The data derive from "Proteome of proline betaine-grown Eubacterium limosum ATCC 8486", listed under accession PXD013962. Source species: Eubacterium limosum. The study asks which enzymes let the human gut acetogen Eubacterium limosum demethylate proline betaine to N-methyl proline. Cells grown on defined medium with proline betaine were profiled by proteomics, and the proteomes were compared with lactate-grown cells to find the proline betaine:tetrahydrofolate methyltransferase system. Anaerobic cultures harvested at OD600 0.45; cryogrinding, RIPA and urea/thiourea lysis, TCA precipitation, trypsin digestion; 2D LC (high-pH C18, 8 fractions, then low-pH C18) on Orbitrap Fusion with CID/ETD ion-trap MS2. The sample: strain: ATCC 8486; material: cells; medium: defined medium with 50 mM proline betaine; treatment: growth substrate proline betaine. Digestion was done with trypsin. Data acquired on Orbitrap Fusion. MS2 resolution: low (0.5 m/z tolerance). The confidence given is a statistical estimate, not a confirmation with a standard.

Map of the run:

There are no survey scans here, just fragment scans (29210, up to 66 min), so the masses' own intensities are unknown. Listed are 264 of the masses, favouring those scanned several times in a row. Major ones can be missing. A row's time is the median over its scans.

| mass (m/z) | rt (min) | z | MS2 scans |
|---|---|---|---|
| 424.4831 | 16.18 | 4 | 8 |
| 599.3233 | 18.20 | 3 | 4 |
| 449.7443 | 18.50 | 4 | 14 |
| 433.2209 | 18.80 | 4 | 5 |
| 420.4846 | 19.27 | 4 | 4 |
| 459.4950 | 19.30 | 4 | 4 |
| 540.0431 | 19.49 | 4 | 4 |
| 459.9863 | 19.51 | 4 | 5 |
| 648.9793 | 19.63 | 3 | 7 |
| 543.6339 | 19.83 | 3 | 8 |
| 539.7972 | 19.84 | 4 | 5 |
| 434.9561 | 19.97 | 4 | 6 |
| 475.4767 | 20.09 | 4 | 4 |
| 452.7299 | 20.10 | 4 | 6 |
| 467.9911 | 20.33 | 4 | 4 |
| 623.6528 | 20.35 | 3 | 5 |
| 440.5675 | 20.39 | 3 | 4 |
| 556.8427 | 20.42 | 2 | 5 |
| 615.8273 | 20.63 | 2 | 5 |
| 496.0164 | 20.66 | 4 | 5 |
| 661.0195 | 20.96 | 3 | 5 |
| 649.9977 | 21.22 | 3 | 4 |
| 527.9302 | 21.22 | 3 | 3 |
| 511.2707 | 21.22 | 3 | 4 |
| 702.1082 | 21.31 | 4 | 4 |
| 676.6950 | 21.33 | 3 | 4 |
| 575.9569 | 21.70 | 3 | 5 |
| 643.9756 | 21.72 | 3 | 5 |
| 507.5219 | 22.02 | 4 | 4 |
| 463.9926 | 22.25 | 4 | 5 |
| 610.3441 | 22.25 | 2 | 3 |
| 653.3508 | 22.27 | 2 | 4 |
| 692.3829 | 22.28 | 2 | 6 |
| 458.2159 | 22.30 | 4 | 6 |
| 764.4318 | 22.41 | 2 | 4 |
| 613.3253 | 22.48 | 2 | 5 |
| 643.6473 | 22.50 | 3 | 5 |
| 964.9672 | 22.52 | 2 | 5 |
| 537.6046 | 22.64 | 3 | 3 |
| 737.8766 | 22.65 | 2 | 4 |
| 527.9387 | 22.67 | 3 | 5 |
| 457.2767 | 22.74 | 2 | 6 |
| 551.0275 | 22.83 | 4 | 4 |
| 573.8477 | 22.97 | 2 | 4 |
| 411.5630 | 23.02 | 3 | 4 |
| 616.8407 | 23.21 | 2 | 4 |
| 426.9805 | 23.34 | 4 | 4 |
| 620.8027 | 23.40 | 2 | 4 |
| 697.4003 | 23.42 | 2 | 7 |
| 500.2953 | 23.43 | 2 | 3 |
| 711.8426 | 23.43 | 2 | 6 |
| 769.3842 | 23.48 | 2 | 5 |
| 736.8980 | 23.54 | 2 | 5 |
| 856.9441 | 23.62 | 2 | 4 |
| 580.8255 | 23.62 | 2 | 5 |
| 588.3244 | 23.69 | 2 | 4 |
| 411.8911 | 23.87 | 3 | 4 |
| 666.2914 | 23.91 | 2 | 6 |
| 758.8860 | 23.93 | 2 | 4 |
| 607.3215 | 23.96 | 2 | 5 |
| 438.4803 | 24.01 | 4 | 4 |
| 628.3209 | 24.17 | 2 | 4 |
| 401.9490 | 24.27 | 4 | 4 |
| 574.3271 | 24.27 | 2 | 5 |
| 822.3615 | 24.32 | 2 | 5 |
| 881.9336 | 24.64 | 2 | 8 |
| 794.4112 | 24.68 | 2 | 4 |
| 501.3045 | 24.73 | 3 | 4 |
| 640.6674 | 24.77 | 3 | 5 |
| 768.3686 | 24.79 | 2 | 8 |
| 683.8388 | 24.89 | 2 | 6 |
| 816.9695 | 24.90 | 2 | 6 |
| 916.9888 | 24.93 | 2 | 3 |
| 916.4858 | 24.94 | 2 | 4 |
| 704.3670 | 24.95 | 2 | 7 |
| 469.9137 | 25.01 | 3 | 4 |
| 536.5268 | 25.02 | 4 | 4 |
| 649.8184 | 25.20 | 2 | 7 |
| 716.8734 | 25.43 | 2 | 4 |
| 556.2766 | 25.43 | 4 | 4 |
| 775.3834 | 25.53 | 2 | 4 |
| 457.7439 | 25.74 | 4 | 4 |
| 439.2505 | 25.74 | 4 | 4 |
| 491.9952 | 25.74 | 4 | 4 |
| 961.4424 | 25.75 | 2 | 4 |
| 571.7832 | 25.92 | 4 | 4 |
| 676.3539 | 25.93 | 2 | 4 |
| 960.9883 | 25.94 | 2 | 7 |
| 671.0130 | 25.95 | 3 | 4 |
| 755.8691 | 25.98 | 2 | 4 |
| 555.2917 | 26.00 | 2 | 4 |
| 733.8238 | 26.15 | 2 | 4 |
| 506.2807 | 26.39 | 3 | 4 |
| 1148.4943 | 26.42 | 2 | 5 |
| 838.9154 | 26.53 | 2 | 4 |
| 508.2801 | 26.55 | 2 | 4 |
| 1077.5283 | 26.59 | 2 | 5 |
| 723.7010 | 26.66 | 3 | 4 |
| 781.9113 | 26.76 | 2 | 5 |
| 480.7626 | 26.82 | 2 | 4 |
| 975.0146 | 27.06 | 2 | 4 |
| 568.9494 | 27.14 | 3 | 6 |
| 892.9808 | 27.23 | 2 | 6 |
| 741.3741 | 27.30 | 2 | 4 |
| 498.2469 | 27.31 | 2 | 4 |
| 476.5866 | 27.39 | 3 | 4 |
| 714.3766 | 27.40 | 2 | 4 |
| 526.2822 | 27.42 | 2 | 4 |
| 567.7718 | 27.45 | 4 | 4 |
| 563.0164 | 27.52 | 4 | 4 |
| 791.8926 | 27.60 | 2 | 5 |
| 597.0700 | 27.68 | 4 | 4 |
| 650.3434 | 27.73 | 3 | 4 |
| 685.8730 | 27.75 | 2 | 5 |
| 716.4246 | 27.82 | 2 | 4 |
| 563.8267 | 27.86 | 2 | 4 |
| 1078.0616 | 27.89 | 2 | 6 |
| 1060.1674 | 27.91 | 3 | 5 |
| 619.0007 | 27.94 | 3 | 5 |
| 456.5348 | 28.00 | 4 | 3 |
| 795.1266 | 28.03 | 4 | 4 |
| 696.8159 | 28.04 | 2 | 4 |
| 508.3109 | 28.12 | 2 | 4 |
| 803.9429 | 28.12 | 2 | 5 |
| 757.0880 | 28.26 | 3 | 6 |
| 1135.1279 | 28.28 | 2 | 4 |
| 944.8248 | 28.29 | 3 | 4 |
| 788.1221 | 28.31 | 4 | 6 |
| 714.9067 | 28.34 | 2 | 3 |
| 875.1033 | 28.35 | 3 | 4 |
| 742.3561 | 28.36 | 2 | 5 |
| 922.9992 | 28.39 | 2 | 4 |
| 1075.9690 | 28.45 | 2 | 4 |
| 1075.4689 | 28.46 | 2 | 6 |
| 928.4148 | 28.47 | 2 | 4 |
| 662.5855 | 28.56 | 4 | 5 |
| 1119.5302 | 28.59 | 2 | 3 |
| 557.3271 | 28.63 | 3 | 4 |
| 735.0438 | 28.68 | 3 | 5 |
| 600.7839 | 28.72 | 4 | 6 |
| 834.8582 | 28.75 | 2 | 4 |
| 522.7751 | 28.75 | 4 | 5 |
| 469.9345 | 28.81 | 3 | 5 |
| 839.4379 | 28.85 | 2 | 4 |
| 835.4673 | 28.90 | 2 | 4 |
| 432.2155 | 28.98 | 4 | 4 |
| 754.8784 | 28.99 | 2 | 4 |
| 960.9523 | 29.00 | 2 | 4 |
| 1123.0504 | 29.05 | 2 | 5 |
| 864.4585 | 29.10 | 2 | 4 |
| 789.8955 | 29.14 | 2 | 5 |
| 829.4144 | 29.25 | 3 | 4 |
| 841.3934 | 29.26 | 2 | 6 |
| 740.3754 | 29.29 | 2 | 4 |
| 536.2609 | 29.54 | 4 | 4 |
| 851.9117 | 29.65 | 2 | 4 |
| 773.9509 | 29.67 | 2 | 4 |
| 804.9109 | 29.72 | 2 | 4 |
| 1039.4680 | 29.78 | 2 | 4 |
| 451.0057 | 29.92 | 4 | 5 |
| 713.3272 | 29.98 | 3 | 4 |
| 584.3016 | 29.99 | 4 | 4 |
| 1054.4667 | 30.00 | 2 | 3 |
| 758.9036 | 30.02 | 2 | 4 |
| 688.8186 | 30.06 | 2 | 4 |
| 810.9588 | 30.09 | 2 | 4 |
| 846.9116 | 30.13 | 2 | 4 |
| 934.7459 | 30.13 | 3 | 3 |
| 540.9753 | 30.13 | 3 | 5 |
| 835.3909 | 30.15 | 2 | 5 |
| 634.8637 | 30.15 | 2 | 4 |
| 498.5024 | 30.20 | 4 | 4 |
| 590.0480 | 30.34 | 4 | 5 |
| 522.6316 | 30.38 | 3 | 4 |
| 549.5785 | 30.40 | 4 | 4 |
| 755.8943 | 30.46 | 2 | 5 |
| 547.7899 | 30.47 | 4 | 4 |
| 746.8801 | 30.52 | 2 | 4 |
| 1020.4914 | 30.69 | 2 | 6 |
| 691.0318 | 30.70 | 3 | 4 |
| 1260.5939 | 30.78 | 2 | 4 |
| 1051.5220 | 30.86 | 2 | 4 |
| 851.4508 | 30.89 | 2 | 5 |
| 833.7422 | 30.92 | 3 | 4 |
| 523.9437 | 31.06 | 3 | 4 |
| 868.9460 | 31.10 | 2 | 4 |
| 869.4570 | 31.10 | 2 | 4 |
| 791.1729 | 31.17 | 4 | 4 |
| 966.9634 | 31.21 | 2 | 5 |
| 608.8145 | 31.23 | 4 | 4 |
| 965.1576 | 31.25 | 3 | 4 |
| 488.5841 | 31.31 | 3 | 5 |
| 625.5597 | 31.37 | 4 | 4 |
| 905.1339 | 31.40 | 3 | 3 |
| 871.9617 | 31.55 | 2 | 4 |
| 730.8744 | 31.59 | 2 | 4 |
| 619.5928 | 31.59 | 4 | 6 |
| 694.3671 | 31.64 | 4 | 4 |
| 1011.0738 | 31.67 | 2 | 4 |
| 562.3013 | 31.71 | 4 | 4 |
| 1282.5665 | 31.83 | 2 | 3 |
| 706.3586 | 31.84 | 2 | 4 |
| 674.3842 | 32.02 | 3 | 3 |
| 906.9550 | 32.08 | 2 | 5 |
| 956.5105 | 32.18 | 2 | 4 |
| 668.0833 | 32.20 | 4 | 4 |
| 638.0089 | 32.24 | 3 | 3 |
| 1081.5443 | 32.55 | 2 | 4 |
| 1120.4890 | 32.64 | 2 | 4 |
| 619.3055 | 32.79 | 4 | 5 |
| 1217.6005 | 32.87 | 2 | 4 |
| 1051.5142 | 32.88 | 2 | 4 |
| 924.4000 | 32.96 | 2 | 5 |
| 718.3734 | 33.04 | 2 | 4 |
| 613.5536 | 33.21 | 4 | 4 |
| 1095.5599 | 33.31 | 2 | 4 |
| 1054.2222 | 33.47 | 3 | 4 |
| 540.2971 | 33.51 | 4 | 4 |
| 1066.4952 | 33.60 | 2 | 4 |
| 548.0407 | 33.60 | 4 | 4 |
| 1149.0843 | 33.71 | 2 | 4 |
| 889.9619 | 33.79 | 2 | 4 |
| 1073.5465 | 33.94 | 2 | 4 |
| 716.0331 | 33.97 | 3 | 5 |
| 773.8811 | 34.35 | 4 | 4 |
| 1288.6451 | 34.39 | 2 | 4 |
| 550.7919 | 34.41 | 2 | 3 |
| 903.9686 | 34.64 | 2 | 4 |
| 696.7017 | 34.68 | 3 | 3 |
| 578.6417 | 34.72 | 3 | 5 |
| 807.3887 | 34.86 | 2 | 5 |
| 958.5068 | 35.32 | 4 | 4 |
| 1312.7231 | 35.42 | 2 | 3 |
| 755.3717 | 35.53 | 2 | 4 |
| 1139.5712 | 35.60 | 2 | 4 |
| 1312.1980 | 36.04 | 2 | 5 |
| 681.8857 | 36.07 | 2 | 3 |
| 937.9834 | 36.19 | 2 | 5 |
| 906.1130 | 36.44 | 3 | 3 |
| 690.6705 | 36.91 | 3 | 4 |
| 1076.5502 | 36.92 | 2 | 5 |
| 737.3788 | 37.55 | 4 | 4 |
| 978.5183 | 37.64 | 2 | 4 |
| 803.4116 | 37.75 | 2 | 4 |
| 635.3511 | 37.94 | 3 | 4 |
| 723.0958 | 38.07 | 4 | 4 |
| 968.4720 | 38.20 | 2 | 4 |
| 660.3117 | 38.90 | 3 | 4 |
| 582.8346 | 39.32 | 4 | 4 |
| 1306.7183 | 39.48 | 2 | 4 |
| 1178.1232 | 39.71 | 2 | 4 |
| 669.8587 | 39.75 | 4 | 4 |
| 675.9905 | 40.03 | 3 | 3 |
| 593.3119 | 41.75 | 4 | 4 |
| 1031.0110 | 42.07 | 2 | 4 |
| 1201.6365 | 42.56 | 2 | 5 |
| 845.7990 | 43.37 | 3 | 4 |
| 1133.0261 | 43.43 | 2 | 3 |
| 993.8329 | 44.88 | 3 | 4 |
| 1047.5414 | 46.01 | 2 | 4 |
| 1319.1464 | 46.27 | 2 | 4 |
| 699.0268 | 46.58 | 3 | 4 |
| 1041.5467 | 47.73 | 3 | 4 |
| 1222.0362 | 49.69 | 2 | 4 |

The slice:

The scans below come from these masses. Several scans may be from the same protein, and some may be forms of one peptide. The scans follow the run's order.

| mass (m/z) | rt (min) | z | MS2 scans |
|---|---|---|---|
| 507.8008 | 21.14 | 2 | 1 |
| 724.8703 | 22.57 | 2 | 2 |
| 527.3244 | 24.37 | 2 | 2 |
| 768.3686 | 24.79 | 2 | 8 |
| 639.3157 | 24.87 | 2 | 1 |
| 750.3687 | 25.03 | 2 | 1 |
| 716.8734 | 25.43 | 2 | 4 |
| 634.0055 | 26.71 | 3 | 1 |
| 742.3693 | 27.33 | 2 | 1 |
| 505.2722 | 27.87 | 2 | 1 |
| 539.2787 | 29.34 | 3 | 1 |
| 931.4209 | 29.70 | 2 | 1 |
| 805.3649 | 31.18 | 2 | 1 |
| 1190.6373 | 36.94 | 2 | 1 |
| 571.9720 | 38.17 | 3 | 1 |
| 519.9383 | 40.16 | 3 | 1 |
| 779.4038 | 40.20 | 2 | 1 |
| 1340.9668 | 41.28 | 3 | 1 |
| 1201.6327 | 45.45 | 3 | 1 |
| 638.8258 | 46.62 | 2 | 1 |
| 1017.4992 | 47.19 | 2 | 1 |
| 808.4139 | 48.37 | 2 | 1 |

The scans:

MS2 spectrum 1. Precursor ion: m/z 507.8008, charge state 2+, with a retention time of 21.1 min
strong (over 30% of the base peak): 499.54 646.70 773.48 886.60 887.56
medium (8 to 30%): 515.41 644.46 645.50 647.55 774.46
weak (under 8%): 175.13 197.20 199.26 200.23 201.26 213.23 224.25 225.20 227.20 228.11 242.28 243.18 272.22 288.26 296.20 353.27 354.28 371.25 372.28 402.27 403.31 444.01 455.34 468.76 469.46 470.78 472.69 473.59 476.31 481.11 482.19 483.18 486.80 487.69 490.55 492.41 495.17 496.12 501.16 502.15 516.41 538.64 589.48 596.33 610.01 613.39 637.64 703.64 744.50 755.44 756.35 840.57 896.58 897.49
Best candidate: KLEEINLR (prob. 99%)
Source protein: Ferredoxin (B2M23_11925, A0A0U2UK56)
What each peak is: 288.26 y2; 402.27 y3; 515.41 y4; 644.46 y5; 773.48 y6; 886.60 y7; 242.28 b2; 371.25 b3; 840.57 b7; 755.44 y6-18; 224.25 b2-18; 225.20 b2-17; 353.27 b3-18; 403.31 y3 iso1; 516.41 y4 iso1; 645.50 y5 iso1; 774.46 y6 iso1; 887.56 y7 iso1

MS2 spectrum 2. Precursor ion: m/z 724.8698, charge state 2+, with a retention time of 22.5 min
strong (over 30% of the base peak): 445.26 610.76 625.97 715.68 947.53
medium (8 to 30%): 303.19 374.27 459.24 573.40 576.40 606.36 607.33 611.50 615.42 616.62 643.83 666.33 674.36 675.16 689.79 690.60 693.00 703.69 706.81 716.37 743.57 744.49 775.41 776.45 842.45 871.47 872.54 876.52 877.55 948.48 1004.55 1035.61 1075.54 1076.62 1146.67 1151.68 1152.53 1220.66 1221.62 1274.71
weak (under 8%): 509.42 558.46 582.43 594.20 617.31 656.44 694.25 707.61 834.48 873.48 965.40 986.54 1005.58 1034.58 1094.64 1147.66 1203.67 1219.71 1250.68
Best candidate: VVVGM(ox)ATC(cam)GIAAGAR (prob. 99%)
Source protein: Ferredoxin (B2M23_11925, A0A0U2UK56)
What each peak is: 303.19 y3; 374.27 y4; 445.26 y5; 558.46 y6; 615.42 y7; 775.41 y8; 876.52 y9; 947.53 y10; 1094.64 y11; 1151.68 y12; 576.40 y12^2; 1250.68 y13; 625.97 y13^2; 573.40 b6; 674.36 b7; 834.48 b8; 1004.55 b10; 1075.54 b11; 1146.67 b12; 1203.67 b13; 1274.71 b14; 656.44 b7-18; 986.54 b10-18; 715.68 parent-18^2; 776.45 y8 iso1; 877.55 y9 iso1; 948.48 y10 iso1; 1005.58 b10 iso1; 1076.62 b11 iso1; 1147.66 b12 iso1; 1152.53 y12 iso1

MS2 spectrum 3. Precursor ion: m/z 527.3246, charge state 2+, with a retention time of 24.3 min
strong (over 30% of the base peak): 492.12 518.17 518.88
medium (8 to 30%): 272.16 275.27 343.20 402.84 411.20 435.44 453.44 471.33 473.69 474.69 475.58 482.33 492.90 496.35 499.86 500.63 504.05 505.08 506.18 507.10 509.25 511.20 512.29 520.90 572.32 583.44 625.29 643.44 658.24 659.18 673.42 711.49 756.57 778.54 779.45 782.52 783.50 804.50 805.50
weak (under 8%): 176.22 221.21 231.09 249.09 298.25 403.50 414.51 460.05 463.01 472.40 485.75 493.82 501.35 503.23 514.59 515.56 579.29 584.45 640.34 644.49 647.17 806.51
Best candidate: ALIIATGAAPR (prob. 99%)
Source protein: Thioredoxin reductase (trxB, A0ABT5UU84)
What each peak is: 272.16 y2; 343.20 y3; 471.33 y5; 572.32 y6; 643.44 y7; 756.57 y8; 435.44 y9^2; 492.12 y10^2; 298.25 b3; 411.20 b4; 482.33 b5; 583.44 b6; 640.34 b7; 711.49 b8; 782.52 b9; 518.17 parent-18^2; 472.40 y5 iso1; 584.45 b6 iso1; 644.49 y7 iso1; 783.50 b9 iso1

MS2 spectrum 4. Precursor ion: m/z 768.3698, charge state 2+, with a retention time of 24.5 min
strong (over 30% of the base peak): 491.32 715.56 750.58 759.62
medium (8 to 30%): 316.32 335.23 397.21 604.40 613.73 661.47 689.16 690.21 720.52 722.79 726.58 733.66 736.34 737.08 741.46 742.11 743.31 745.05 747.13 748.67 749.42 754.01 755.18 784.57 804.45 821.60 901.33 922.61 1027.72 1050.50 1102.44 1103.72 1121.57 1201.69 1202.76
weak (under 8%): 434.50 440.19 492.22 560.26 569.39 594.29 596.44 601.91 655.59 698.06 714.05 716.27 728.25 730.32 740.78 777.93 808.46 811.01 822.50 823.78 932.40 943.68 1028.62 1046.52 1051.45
Best candidate: DVTVAQTGC(cam)IGVC(cam)R (prob. 99%)
Source protein: Ferredoxin (B2M23_11925, A0A0U2UK56)
What each peak is: 335.23 y2; 491.32 y4; 604.40 y5; 922.61 y8; 1050.50 y9; 1121.57 y10; 661.47 y12^2; 316.32 b3; 715.56 b7; 932.40 b9; 1201.69 b12; 804.45 y7-17; 397.21 b4-18; 596.44 b6-18; 759.62 parent-18^2; 492.22 y4 iso1; 1051.45 y9 iso1

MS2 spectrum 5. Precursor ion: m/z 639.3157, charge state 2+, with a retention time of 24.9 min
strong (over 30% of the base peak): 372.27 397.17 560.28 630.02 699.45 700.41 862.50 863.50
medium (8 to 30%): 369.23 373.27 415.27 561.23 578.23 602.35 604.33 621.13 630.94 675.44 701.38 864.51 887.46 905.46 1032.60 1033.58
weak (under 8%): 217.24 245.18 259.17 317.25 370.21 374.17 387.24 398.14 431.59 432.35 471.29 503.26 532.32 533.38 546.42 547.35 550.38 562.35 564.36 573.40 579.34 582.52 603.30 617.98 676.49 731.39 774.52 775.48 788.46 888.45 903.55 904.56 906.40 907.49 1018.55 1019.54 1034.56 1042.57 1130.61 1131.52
Best candidate: EEGVYPMVPAGK isolated at M+1 (prob. 90%)
What each peak is: 372.27 y4; 471.29 y5; 602.35 y6; 699.45 y7; 862.50 y8; 1018.55 y10; 259.17 b2; 415.27 b4; 578.23 b5; 675.44 b6; 905.46 b8; 397.17 b4-18; 560.28 b5-18; 788.46 b7-18; 887.46 b8-18; 387.24 a4; 550.38 a5; 630.02 parent-18^2; 373.27 y4 iso1; 398.14 b4-18 iso1; 561.23 b5-18 iso1; 579.34 b5 iso1; 676.49 b6 iso1; 700.41 y7 iso1; 863.50 y8 iso1; 888.45 b8-18 iso1; 906.40 b8 iso1; 1019.54 y10 iso1

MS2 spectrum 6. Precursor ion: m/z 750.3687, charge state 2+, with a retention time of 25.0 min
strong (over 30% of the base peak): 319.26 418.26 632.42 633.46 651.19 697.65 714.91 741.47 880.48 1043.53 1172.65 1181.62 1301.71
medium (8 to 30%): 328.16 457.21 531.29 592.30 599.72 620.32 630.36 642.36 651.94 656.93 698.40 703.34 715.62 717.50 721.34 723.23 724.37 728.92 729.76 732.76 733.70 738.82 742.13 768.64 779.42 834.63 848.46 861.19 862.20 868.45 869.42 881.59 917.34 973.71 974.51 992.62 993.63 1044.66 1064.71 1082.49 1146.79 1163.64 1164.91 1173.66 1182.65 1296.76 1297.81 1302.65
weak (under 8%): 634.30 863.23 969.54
Best candidate: VVEEYTM(ox)TIVDGK (prob. 99%)
Source protein: Ferredoxin (B2M23_11925, A0A0U2UK56)
What each peak is: 319.26 y3; 418.26 y4; 531.29 y5; 632.42 y6; 779.42 y7; 880.48 y8; 1043.53 y9; 1172.65 y10; 1301.71 y11; 651.19 y11^2; 328.16 b3; 457.21 b4; 620.32 b5; 721.34 b6; 868.45 b7; 969.54 b8; 1082.49 b9; 1181.62 b10; 1296.76 b11; 703.34 b6-18; 1163.64 b10-18; 592.30 a5; 741.47 parent-18^2; 869.42 b7 iso1; 881.59 y8 iso1; 1044.66 y9 iso1; 1173.66 y10 iso1; 1182.65 b10 iso1; 1297.81 b11 iso1; 1302.65 y11 iso1

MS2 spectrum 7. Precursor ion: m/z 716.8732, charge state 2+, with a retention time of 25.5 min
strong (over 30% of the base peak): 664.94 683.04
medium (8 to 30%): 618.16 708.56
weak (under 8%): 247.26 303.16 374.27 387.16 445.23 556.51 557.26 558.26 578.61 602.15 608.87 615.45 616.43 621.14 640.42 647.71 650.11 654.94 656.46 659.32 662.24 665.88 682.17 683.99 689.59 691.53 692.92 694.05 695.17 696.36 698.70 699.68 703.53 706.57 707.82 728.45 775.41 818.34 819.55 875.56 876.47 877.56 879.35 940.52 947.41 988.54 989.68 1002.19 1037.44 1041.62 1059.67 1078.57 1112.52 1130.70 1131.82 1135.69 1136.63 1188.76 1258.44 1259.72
Compared with scan 2, this peptide measures about 15.99 Da lighter. The peaks in common include scan 2's y3, y4, y5, y7, y8, y9 and y10. Shifted by that mass: that scan's b8 to 818.34, b10 to 988.54, b11 to 1059.67, b12 to 1130.70, y12 to 1135.69.
Best candidate: VVVGMATC(cam)GIAAGAR (prob. 99%)
Source protein: Ferredoxin (B2M23_11925, A0A0U2UK56)
What each peak is: 303.16 y3; 374.27 y4; 445.23 y5; 615.45 y7; 775.41 y8; 876.47 y9; 947.41 y10; 1135.69 y12; 618.16 y13^2; 818.34 b8; 988.54 b10; 1059.67 b11; 1130.70 b12; 616.43 y7 iso1; 1131.82 b12 iso1

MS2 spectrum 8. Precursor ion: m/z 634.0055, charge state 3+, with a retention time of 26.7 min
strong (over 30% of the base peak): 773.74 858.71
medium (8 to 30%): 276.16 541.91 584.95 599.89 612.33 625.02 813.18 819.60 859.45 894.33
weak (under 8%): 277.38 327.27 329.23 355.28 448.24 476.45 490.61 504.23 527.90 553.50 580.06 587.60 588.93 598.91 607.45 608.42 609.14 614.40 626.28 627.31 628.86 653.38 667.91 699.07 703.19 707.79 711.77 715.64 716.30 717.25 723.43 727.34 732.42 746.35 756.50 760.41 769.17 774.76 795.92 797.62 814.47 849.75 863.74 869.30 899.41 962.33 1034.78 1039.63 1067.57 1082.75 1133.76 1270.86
Best candidate: IAGLDEKPGTVSVEIDTR (prob. 99%)
Source protein: Carbon-nitrogen hydrolase family protein (PTZ04_08445, A0ABT5UQQ3)
What each peak is: 276.16 y2; 504.23 y4; 732.42 y6; 819.60 y7; 773.74 y14^2; 858.71 y16^2; 894.33 y17^2; 355.28 b4; 727.34 b7; 584.95 b12^2; 699.07 b14^2; 813.18 b16^2

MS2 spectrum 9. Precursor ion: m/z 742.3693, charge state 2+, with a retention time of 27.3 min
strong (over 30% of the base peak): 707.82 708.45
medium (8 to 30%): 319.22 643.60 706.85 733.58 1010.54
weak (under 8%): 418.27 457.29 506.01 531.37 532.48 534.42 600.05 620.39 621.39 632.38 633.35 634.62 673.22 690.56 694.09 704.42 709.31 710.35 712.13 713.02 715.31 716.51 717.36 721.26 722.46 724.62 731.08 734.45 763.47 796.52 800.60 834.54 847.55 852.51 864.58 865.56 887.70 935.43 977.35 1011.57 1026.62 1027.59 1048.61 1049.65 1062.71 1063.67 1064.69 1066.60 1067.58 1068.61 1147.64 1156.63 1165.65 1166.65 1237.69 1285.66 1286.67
Against scan 6, the neutral mass is about 16.00 Da lighter. Recurring here: that scan's b4, b5, b6, y3, y4, y5 and y6. Shifted by that mass: that scan's b7 to 852.51, b9 to 1066.60, b10 to 1165.65, y7 to 763.47, y8 to 864.58.
Best candidate: VVEEYTMTIVDGK (prob. 99%)
Source protein: Ferredoxin (B2M23_11925, A0A0U2UK56)
What each peak is: 319.22 y3; 418.27 y4; 531.37 y5; 632.38 y6; 763.47 y7; 864.58 y8; 1027.59 y9; 1156.63 y10; 1285.66 y11; 643.60 y11^2; 457.29 b4; 620.39 b5; 721.26 b6; 852.51 b7; 1066.60 b9; 1165.65 b10; 1010.54 y9-17; 1048.61 b9-18; 1147.64 b10-18; 733.58 parent-18^2; 621.39 b5 iso1; 633.35 y6 iso1; 865.56 y8 iso1; 1011.57 y9-17 iso1; 1049.65 b9-18 iso1; 1166.65 b10 iso1; 1286.67 y11 iso1

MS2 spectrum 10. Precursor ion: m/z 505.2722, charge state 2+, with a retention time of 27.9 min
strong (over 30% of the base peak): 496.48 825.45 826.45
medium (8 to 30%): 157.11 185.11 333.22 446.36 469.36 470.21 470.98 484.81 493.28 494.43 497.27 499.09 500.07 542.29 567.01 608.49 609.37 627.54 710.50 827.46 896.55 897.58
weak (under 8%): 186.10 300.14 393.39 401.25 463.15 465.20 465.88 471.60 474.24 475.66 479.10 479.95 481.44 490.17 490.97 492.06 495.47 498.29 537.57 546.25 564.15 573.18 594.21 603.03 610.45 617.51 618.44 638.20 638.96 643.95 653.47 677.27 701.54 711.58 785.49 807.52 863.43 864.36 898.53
Best candidate: LADTYLWK (prob. 99%)
Source protein: Transcriptional regulator (B2M23_04830, A0AAC9QSI1)
What each peak is: 333.22 y2; 446.36 y3; 609.37 y4; 710.50 y5; 825.45 y6; 896.55 y7; 185.11 b2; 300.14 b3; 401.25 b4; 564.15 b5; 677.27 b6; 863.43 b7; 807.52 y6-18; 546.25 b5-18; 157.11 a2; 496.48 parent-18^2; 610.45 y4 iso1; 711.58 y5 iso1; 826.45 y6 iso1; 864.36 b7 iso1; 897.58 y7 iso1

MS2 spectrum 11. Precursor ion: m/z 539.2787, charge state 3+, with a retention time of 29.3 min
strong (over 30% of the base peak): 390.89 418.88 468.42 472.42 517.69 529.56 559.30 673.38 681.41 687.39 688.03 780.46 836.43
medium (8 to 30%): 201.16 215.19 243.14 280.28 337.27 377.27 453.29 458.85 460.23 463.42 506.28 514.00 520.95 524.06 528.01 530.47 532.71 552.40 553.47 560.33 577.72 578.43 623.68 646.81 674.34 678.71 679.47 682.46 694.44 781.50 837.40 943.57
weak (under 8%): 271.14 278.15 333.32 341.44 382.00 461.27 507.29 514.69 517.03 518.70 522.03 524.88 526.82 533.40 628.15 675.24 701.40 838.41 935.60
Best candidate: LEPIVEVYNPEGEK (prob. 99%)
Source protein: Ferredoxin (B2M23_11925, A0A0U2UK56)
What each peak is: 333.32 y3; 559.30 y5; 280.28 y5^2; 673.38 y6; 337.27 y6^2; 836.43 y7; 418.88 y7^2; 935.60 y8; 468.42 y8^2; 532.71 y9^2; 687.39 y12^2; 243.14 b2; 453.29 b4; 552.40 b5; 681.41 b6; 780.46 b7; 390.89 b7^2; 943.57 b8; 472.42 b8^2; 529.56 b9^2; 577.72 b10^2; 463.42 b8-18^2; 215.19 a2; 553.47 b5 iso1; 560.33 y5 iso1; 674.34 y6 iso1; 682.46 b6 iso1; 781.50 b7 iso1; 837.40 y7 iso1

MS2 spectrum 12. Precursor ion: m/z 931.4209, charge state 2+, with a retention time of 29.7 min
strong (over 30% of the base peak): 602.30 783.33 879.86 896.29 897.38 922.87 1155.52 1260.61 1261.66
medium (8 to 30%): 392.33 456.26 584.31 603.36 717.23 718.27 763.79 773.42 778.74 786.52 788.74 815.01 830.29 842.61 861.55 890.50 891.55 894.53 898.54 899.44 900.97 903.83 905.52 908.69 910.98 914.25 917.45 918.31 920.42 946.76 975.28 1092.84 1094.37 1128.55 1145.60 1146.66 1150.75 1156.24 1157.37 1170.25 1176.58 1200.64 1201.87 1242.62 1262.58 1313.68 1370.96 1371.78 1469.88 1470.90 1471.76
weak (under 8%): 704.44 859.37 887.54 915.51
Best candidate: YAAWGHSC(cam)VIDPWGDK (prob. 99%)
Source protein: Carbon-nitrogen hydrolase family protein (PTZ04_08445, A0ABT5UQQ3)
What each peak is: 602.30 y5; 717.23 y6; 830.29 y7; 1176.58 y10; 1313.68 y11; 773.42 b7; 1145.60 b10; 1260.61 b11; 584.31 y5-18; 915.51 b8-18; 1242.62 b11-18; 922.87 parent-18^2; 603.36 y5 iso1; 1146.66 b10 iso1; 1261.66 b11 iso1

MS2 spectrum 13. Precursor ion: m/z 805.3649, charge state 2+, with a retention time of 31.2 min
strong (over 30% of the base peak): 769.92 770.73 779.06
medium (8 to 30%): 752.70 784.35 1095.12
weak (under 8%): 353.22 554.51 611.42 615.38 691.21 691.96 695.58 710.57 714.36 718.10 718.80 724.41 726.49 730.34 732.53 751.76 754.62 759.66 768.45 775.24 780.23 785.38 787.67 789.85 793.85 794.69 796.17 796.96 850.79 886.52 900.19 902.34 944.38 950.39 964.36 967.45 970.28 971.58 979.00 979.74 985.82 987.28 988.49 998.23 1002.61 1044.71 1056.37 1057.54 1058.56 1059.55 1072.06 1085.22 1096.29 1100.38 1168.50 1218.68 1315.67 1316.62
Best candidate: GVAYC(cam)ATC(cam)DGLFFK isolated at M+1 (prob. 90%)
Source protein: Thioredoxin reductase (trxB, A0ABT5UU84)
What each peak is: 554.51 y4; 611.42 y5; 726.49 y6; 886.52 y7; 1058.56 y9; 1218.68 y10; 1168.50 b11; 1315.67 b12; 1059.55 y9 iso1; 1316.62 b12 iso1

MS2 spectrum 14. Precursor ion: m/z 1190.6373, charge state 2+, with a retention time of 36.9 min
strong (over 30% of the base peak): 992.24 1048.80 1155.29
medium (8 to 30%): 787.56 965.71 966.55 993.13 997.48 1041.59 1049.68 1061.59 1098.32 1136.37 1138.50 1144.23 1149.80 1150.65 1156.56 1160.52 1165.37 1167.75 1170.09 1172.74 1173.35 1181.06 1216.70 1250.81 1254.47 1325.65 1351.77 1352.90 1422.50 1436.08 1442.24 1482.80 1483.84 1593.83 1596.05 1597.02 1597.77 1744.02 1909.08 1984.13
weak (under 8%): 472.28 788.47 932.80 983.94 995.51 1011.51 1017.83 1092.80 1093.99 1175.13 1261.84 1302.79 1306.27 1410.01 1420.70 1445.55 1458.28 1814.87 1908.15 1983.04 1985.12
Best candidate: LAVLPAAFNMTTGPAHWELALR isolated at M+1 (prob. 99%)
Source protein: Carbon-nitrogen hydrolase family protein (PTZ04_08445, A0ABT5UQQ3)
What each peak is: 472.28 y4; 787.56 y6; 995.51 y8; 1092.80 y9; 1149.80 y10; 1250.81 y11; 1351.77 y12; 1482.80 y13; 1597.02 y14; 1744.02 y15; 1814.87 y16; 1983.04 y18; 992.24 y18^2; 1048.80 y19^2; 1098.32 y20^2; 1908.15 b18; 1181.06 parent-18^2; 788.47 y6 iso1; 1150.65 y10 iso1; 1352.90 y12 iso1; 1483.84 y13 iso1; 1909.08 b18 iso1

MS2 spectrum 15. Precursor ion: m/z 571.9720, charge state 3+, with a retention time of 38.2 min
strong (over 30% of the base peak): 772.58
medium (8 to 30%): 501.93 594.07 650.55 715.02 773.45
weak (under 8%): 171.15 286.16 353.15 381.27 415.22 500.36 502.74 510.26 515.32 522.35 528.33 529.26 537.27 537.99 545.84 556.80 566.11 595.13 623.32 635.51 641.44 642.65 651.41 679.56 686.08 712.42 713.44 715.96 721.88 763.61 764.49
Best candidate: GIDEIIAGIEEAAEKR (prob. 90%)
Source protein: Transcriptional regulator (B2M23_04830, A0AAC9QSI1)
What each peak is: 501.93 y9^2; 537.27 y10^2; 594.07 y11^2; 650.55 y12^2; 715.02 y13^2; 772.58 y14^2; 515.32 y14^3; 528.33 b5; 712.42 b7; 566.11 parent-18^3; 529.26 b5 iso1; 713.44 b7 iso1

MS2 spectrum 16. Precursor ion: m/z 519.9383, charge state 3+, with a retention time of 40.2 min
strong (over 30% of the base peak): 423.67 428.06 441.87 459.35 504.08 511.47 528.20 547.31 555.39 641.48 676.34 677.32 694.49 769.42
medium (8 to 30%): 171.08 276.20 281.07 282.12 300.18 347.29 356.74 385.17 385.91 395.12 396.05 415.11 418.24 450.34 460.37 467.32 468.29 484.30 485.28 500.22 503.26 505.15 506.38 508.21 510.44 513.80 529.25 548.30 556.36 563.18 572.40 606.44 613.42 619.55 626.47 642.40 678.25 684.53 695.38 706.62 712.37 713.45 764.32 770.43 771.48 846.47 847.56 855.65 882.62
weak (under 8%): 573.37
Relative to scan 15, this peptide measures about 156.10 Da lighter. Recurring here: that scan's b5 and b7. Moved by the same mass, divided by the ion's charge: that scan's y9^2 to 423.67 (y8^2 here), y10^2 to 459.35 (y9^2 here), y12^2 to 572.40 (y11^2 here), y14^2 to 694.49 (y13^2 here).
Best candidate: GIDEIIAGIEEAAEK (prob. 99%)
Source protein: Transcriptional regulator (B2M23_04830, A0AAC9QSI1)
What each peak is: 276.20 y2; 347.29 y3; 418.24 y4; 547.31 y5; 676.34 y6; 395.12 y7^2; 846.47 y8; 423.67 y8^2; 459.35 y9^2; 572.40 y11^2; 694.49 y13^2; 171.08 b2; 415.11 b4; 528.20 b5; 641.48 b6; 712.37 b7; 356.74 b7^2; 769.42 b8; 385.17 b8^2; 441.87 b9^2; 506.38 b10^2; 606.44 b12^2; 706.62 b14^2; 548.30 y5 iso1; 677.32 y6 iso1; 770.43 b8 iso1

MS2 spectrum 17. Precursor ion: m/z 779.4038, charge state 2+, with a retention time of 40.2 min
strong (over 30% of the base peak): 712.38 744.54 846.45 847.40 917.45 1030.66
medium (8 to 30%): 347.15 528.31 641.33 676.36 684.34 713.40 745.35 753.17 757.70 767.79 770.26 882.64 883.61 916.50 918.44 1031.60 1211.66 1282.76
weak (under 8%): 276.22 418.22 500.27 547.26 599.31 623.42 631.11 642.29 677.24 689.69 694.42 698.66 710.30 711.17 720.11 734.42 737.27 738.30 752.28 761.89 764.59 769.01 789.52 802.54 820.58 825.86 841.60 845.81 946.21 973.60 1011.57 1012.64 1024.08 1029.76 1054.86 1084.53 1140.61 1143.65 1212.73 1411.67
The same neutral mass as scan 16, at another charge and at about the same time. Shared peaks include that scan's b6, b7, y2, y3, y4, y5, y6 and y8.
Best candidate: GIDEIIAGIEEAAEK (prob. 99%)
Source protein: Transcriptional regulator (B2M23_04830, A0AAC9QSI1)
What each peak is: 276.22 y2; 347.15 y3; 418.22 y4; 547.26 y5; 676.36 y6; 789.52 y7; 846.45 y8; 917.45 y9; 1030.66 y10; 1143.65 y11; 528.31 b5; 641.33 b6; 712.38 b7; 882.64 b9; 1011.57 b10; 1140.61 b11; 1211.66 b12; 1282.76 b13; 1411.67 b14; 623.42 b6-18; 500.27 a5; 684.34 a7; 770.26 parent-18^2; 642.29 b6 iso1; 677.24 y6 iso1; 713.40 b7 iso1; 847.40 y8 iso1; 883.61 b9 iso1; 918.44 y9 iso1; 1031.60 y10 iso1; 1212.73 b12 iso1

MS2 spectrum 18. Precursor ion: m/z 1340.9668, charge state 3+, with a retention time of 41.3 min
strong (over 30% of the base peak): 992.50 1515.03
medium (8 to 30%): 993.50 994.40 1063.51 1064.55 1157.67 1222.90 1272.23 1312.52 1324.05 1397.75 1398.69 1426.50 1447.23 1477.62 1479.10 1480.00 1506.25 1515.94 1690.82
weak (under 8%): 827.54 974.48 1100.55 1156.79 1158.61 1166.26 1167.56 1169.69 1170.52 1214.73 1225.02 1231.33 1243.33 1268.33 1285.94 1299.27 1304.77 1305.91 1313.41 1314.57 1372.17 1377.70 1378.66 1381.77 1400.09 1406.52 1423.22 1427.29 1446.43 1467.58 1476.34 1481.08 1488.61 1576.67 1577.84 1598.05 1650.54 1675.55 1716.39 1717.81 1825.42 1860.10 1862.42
Best candidate: unassigned

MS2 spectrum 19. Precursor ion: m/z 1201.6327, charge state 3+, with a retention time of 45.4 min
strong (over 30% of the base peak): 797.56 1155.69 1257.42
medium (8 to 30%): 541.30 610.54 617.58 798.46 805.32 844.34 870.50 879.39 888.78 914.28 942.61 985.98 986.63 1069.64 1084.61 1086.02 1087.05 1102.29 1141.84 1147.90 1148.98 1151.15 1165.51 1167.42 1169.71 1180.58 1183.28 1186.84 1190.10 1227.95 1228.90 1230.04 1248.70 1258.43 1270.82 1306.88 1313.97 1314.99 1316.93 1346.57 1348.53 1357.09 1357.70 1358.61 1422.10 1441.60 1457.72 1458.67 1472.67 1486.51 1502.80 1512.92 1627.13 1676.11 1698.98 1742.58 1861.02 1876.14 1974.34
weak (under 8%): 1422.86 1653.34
Best candidate: no confident match

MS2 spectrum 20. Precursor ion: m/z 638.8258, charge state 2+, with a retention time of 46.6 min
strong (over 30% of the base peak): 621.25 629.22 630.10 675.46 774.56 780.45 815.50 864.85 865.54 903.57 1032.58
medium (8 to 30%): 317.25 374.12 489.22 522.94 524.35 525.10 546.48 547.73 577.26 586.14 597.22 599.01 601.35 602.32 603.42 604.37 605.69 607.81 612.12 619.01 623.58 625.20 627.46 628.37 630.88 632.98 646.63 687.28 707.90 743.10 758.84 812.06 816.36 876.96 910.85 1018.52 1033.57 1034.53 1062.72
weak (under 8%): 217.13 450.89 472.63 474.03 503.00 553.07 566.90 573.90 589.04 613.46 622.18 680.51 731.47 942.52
Best candidate: LMEEVETQGLK (prob. 99%)
Source protein: Ferredoxin (B2M23_11925, A0A0U2UK56)
What each peak is: 317.25 y3; 546.48 y5; 675.46 y6; 774.56 y7; 903.57 y8; 1032.58 y9; 374.12 b3; 731.47 b6; 942.52 b8-18; 217.13 a2; 630.10 parent-18^2; 1033.57 y9 iso1

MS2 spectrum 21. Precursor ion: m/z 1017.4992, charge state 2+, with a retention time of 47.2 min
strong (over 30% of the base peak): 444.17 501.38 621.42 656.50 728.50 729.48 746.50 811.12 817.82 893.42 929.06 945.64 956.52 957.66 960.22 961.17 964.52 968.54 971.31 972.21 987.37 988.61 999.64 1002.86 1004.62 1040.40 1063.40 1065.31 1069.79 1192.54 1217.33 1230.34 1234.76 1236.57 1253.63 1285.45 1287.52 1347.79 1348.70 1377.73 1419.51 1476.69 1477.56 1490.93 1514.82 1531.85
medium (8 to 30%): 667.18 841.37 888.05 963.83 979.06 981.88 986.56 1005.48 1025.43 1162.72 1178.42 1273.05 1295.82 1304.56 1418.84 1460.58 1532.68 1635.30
Best candidate: YHLIESGSMAGAEIKENGK (prob. 30%)
Source protein: Virulence-associated E family protein (PTZ04_17975, A0ABT5UX83), if the peptide is right
What each peak is: 945.64 y9; 1234.76 y12; 811.12 y16^2; 656.50 b5

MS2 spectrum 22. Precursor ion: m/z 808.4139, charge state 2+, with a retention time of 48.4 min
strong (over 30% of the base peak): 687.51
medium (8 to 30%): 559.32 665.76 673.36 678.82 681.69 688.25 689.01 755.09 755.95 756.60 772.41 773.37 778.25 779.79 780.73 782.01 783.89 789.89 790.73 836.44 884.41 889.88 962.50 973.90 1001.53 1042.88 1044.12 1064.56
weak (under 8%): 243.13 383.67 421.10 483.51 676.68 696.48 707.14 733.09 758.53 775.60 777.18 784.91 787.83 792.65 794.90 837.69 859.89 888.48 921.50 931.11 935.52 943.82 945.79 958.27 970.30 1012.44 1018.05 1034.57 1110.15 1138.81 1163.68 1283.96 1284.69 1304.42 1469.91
The same neutral mass as scan 11, in a different charge state, but 19 min later. Recurring here: that scan's b2, y5, y6, y7, y8 and y12^2.
Best candidate: LEPIVEVYNPEGEK (prob. 99%)
Source protein: Ferredoxin (B2M23_11925, A0A0U2UK56)
What each peak is: 559.32 y5; 673.36 y6; 836.44 y7; 935.52 y8; 1064.56 y9; 1163.68 y10; 687.51 y12^2; 243.13 b2; 1469.91 b13

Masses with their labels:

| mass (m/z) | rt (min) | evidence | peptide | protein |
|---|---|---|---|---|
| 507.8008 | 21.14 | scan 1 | KLEEINLR | Ferredoxin (A0A0U2UK56) |
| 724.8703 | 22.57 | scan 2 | VVVGM(ox)ATC(cam)GIAAGAR | Ferredoxin (A0A0U2UK56) |
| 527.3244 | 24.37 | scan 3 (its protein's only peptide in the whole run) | ALIIATGAAPR | trxB (rests on one peptide) |
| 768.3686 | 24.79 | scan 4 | DVTVAQTGC(cam)IGVC(cam)R | Ferredoxin (A0A0U2UK56) |
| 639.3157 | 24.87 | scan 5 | EEGVYPMVPAGK isolated at M+1 | - |
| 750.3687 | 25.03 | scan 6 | VVEEYTM(ox)TIVDGK | Ferredoxin (A0A0U2UK56) |
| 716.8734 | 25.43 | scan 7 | VVVGMATC(cam)GIAAGAR | Ferredoxin (A0A0U2UK56) |
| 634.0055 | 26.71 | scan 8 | IAGLDEKPGTVSVEIDTR | Carbon-nitrogen hydrolase family protein (A0ABT5UQQ3) |
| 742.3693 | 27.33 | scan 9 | VVEEYTMTIVDGK | Ferredoxin (A0A0U2UK56) |
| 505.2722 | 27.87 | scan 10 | LADTYLWK | Transcriptional regulator (A0AAC9QSI1) |
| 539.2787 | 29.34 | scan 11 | LEPIVEVYNPEGEK | Ferredoxin (A0A0U2UK56) |
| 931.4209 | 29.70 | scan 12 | YAAWGHSC(cam)VIDPWGDK | Carbon-nitrogen hydrolase family protein (A0ABT5UQQ3) |
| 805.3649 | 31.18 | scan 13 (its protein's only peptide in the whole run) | GVAYC(cam)ATC(cam)DGLFFK isolated at M+1 | trxB (rests on one peptide) |
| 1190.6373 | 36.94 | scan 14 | LAVLPAAFNMTTGPAHWELALR isolated at M+1 | Carbon-nitrogen hydrolase family protein (A0ABT5UQQ3) |
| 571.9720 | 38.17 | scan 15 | GIDEIIAGIEEAAEKR | Transcriptional regulator (A0AAC9QSI1) |
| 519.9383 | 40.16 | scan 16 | GIDEIIAGIEEAAEK | Transcriptional regulator (A0AAC9QSI1) |
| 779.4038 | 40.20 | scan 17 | GIDEIIAGIEEAAEK | Transcriptional regulator (A0AAC9QSI1) |
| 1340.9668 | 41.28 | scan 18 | unknown | - |
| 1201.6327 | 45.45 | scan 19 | unknown | - |
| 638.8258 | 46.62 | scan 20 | LMEEVETQGLK | Ferredoxin (A0A0U2UK56) |
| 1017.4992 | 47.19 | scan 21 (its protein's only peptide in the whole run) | YHLIESGSMAGAEIKENGK (only a guess) | Virulence-associated E family protein (A0ABT5UX83), if the peptide is right (rests on one peptide) |
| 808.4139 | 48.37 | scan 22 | LEPIVEVYNPEGEK | Ferredoxin (A0A0U2UK56) |

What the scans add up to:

- Scans 1, 2, 4, 6, 7, 9, 11, 20 and 22: 6 peptides of Ferredoxin (B2M23_11925, A0A0U2UK56). These scans cover residues 15-22, 30-44, 50-88 and 112-124 of its 132 residues.
- Scans 3 and 13: 2 peptides of Thioredoxin reductase (trxB, A0ABT5UU84). These scans cover residues 105-115 and 129-142 of its 404 residues.
- Scans 8, 12 and 14: 3 peptides of Carbon-nitrogen hydrolase family protein (PTZ04_08445, A0ABT5UQQ3). These scans cover residues 171-192 and 215-248 of its 274 residues.
- Scans 10, 15, 16 and 17: 3 peptides of Transcriptional regulator (B2M23_04830, A0AAC9QSI1). These scans cover residues 41-48 and 110-125 of its 128 residues.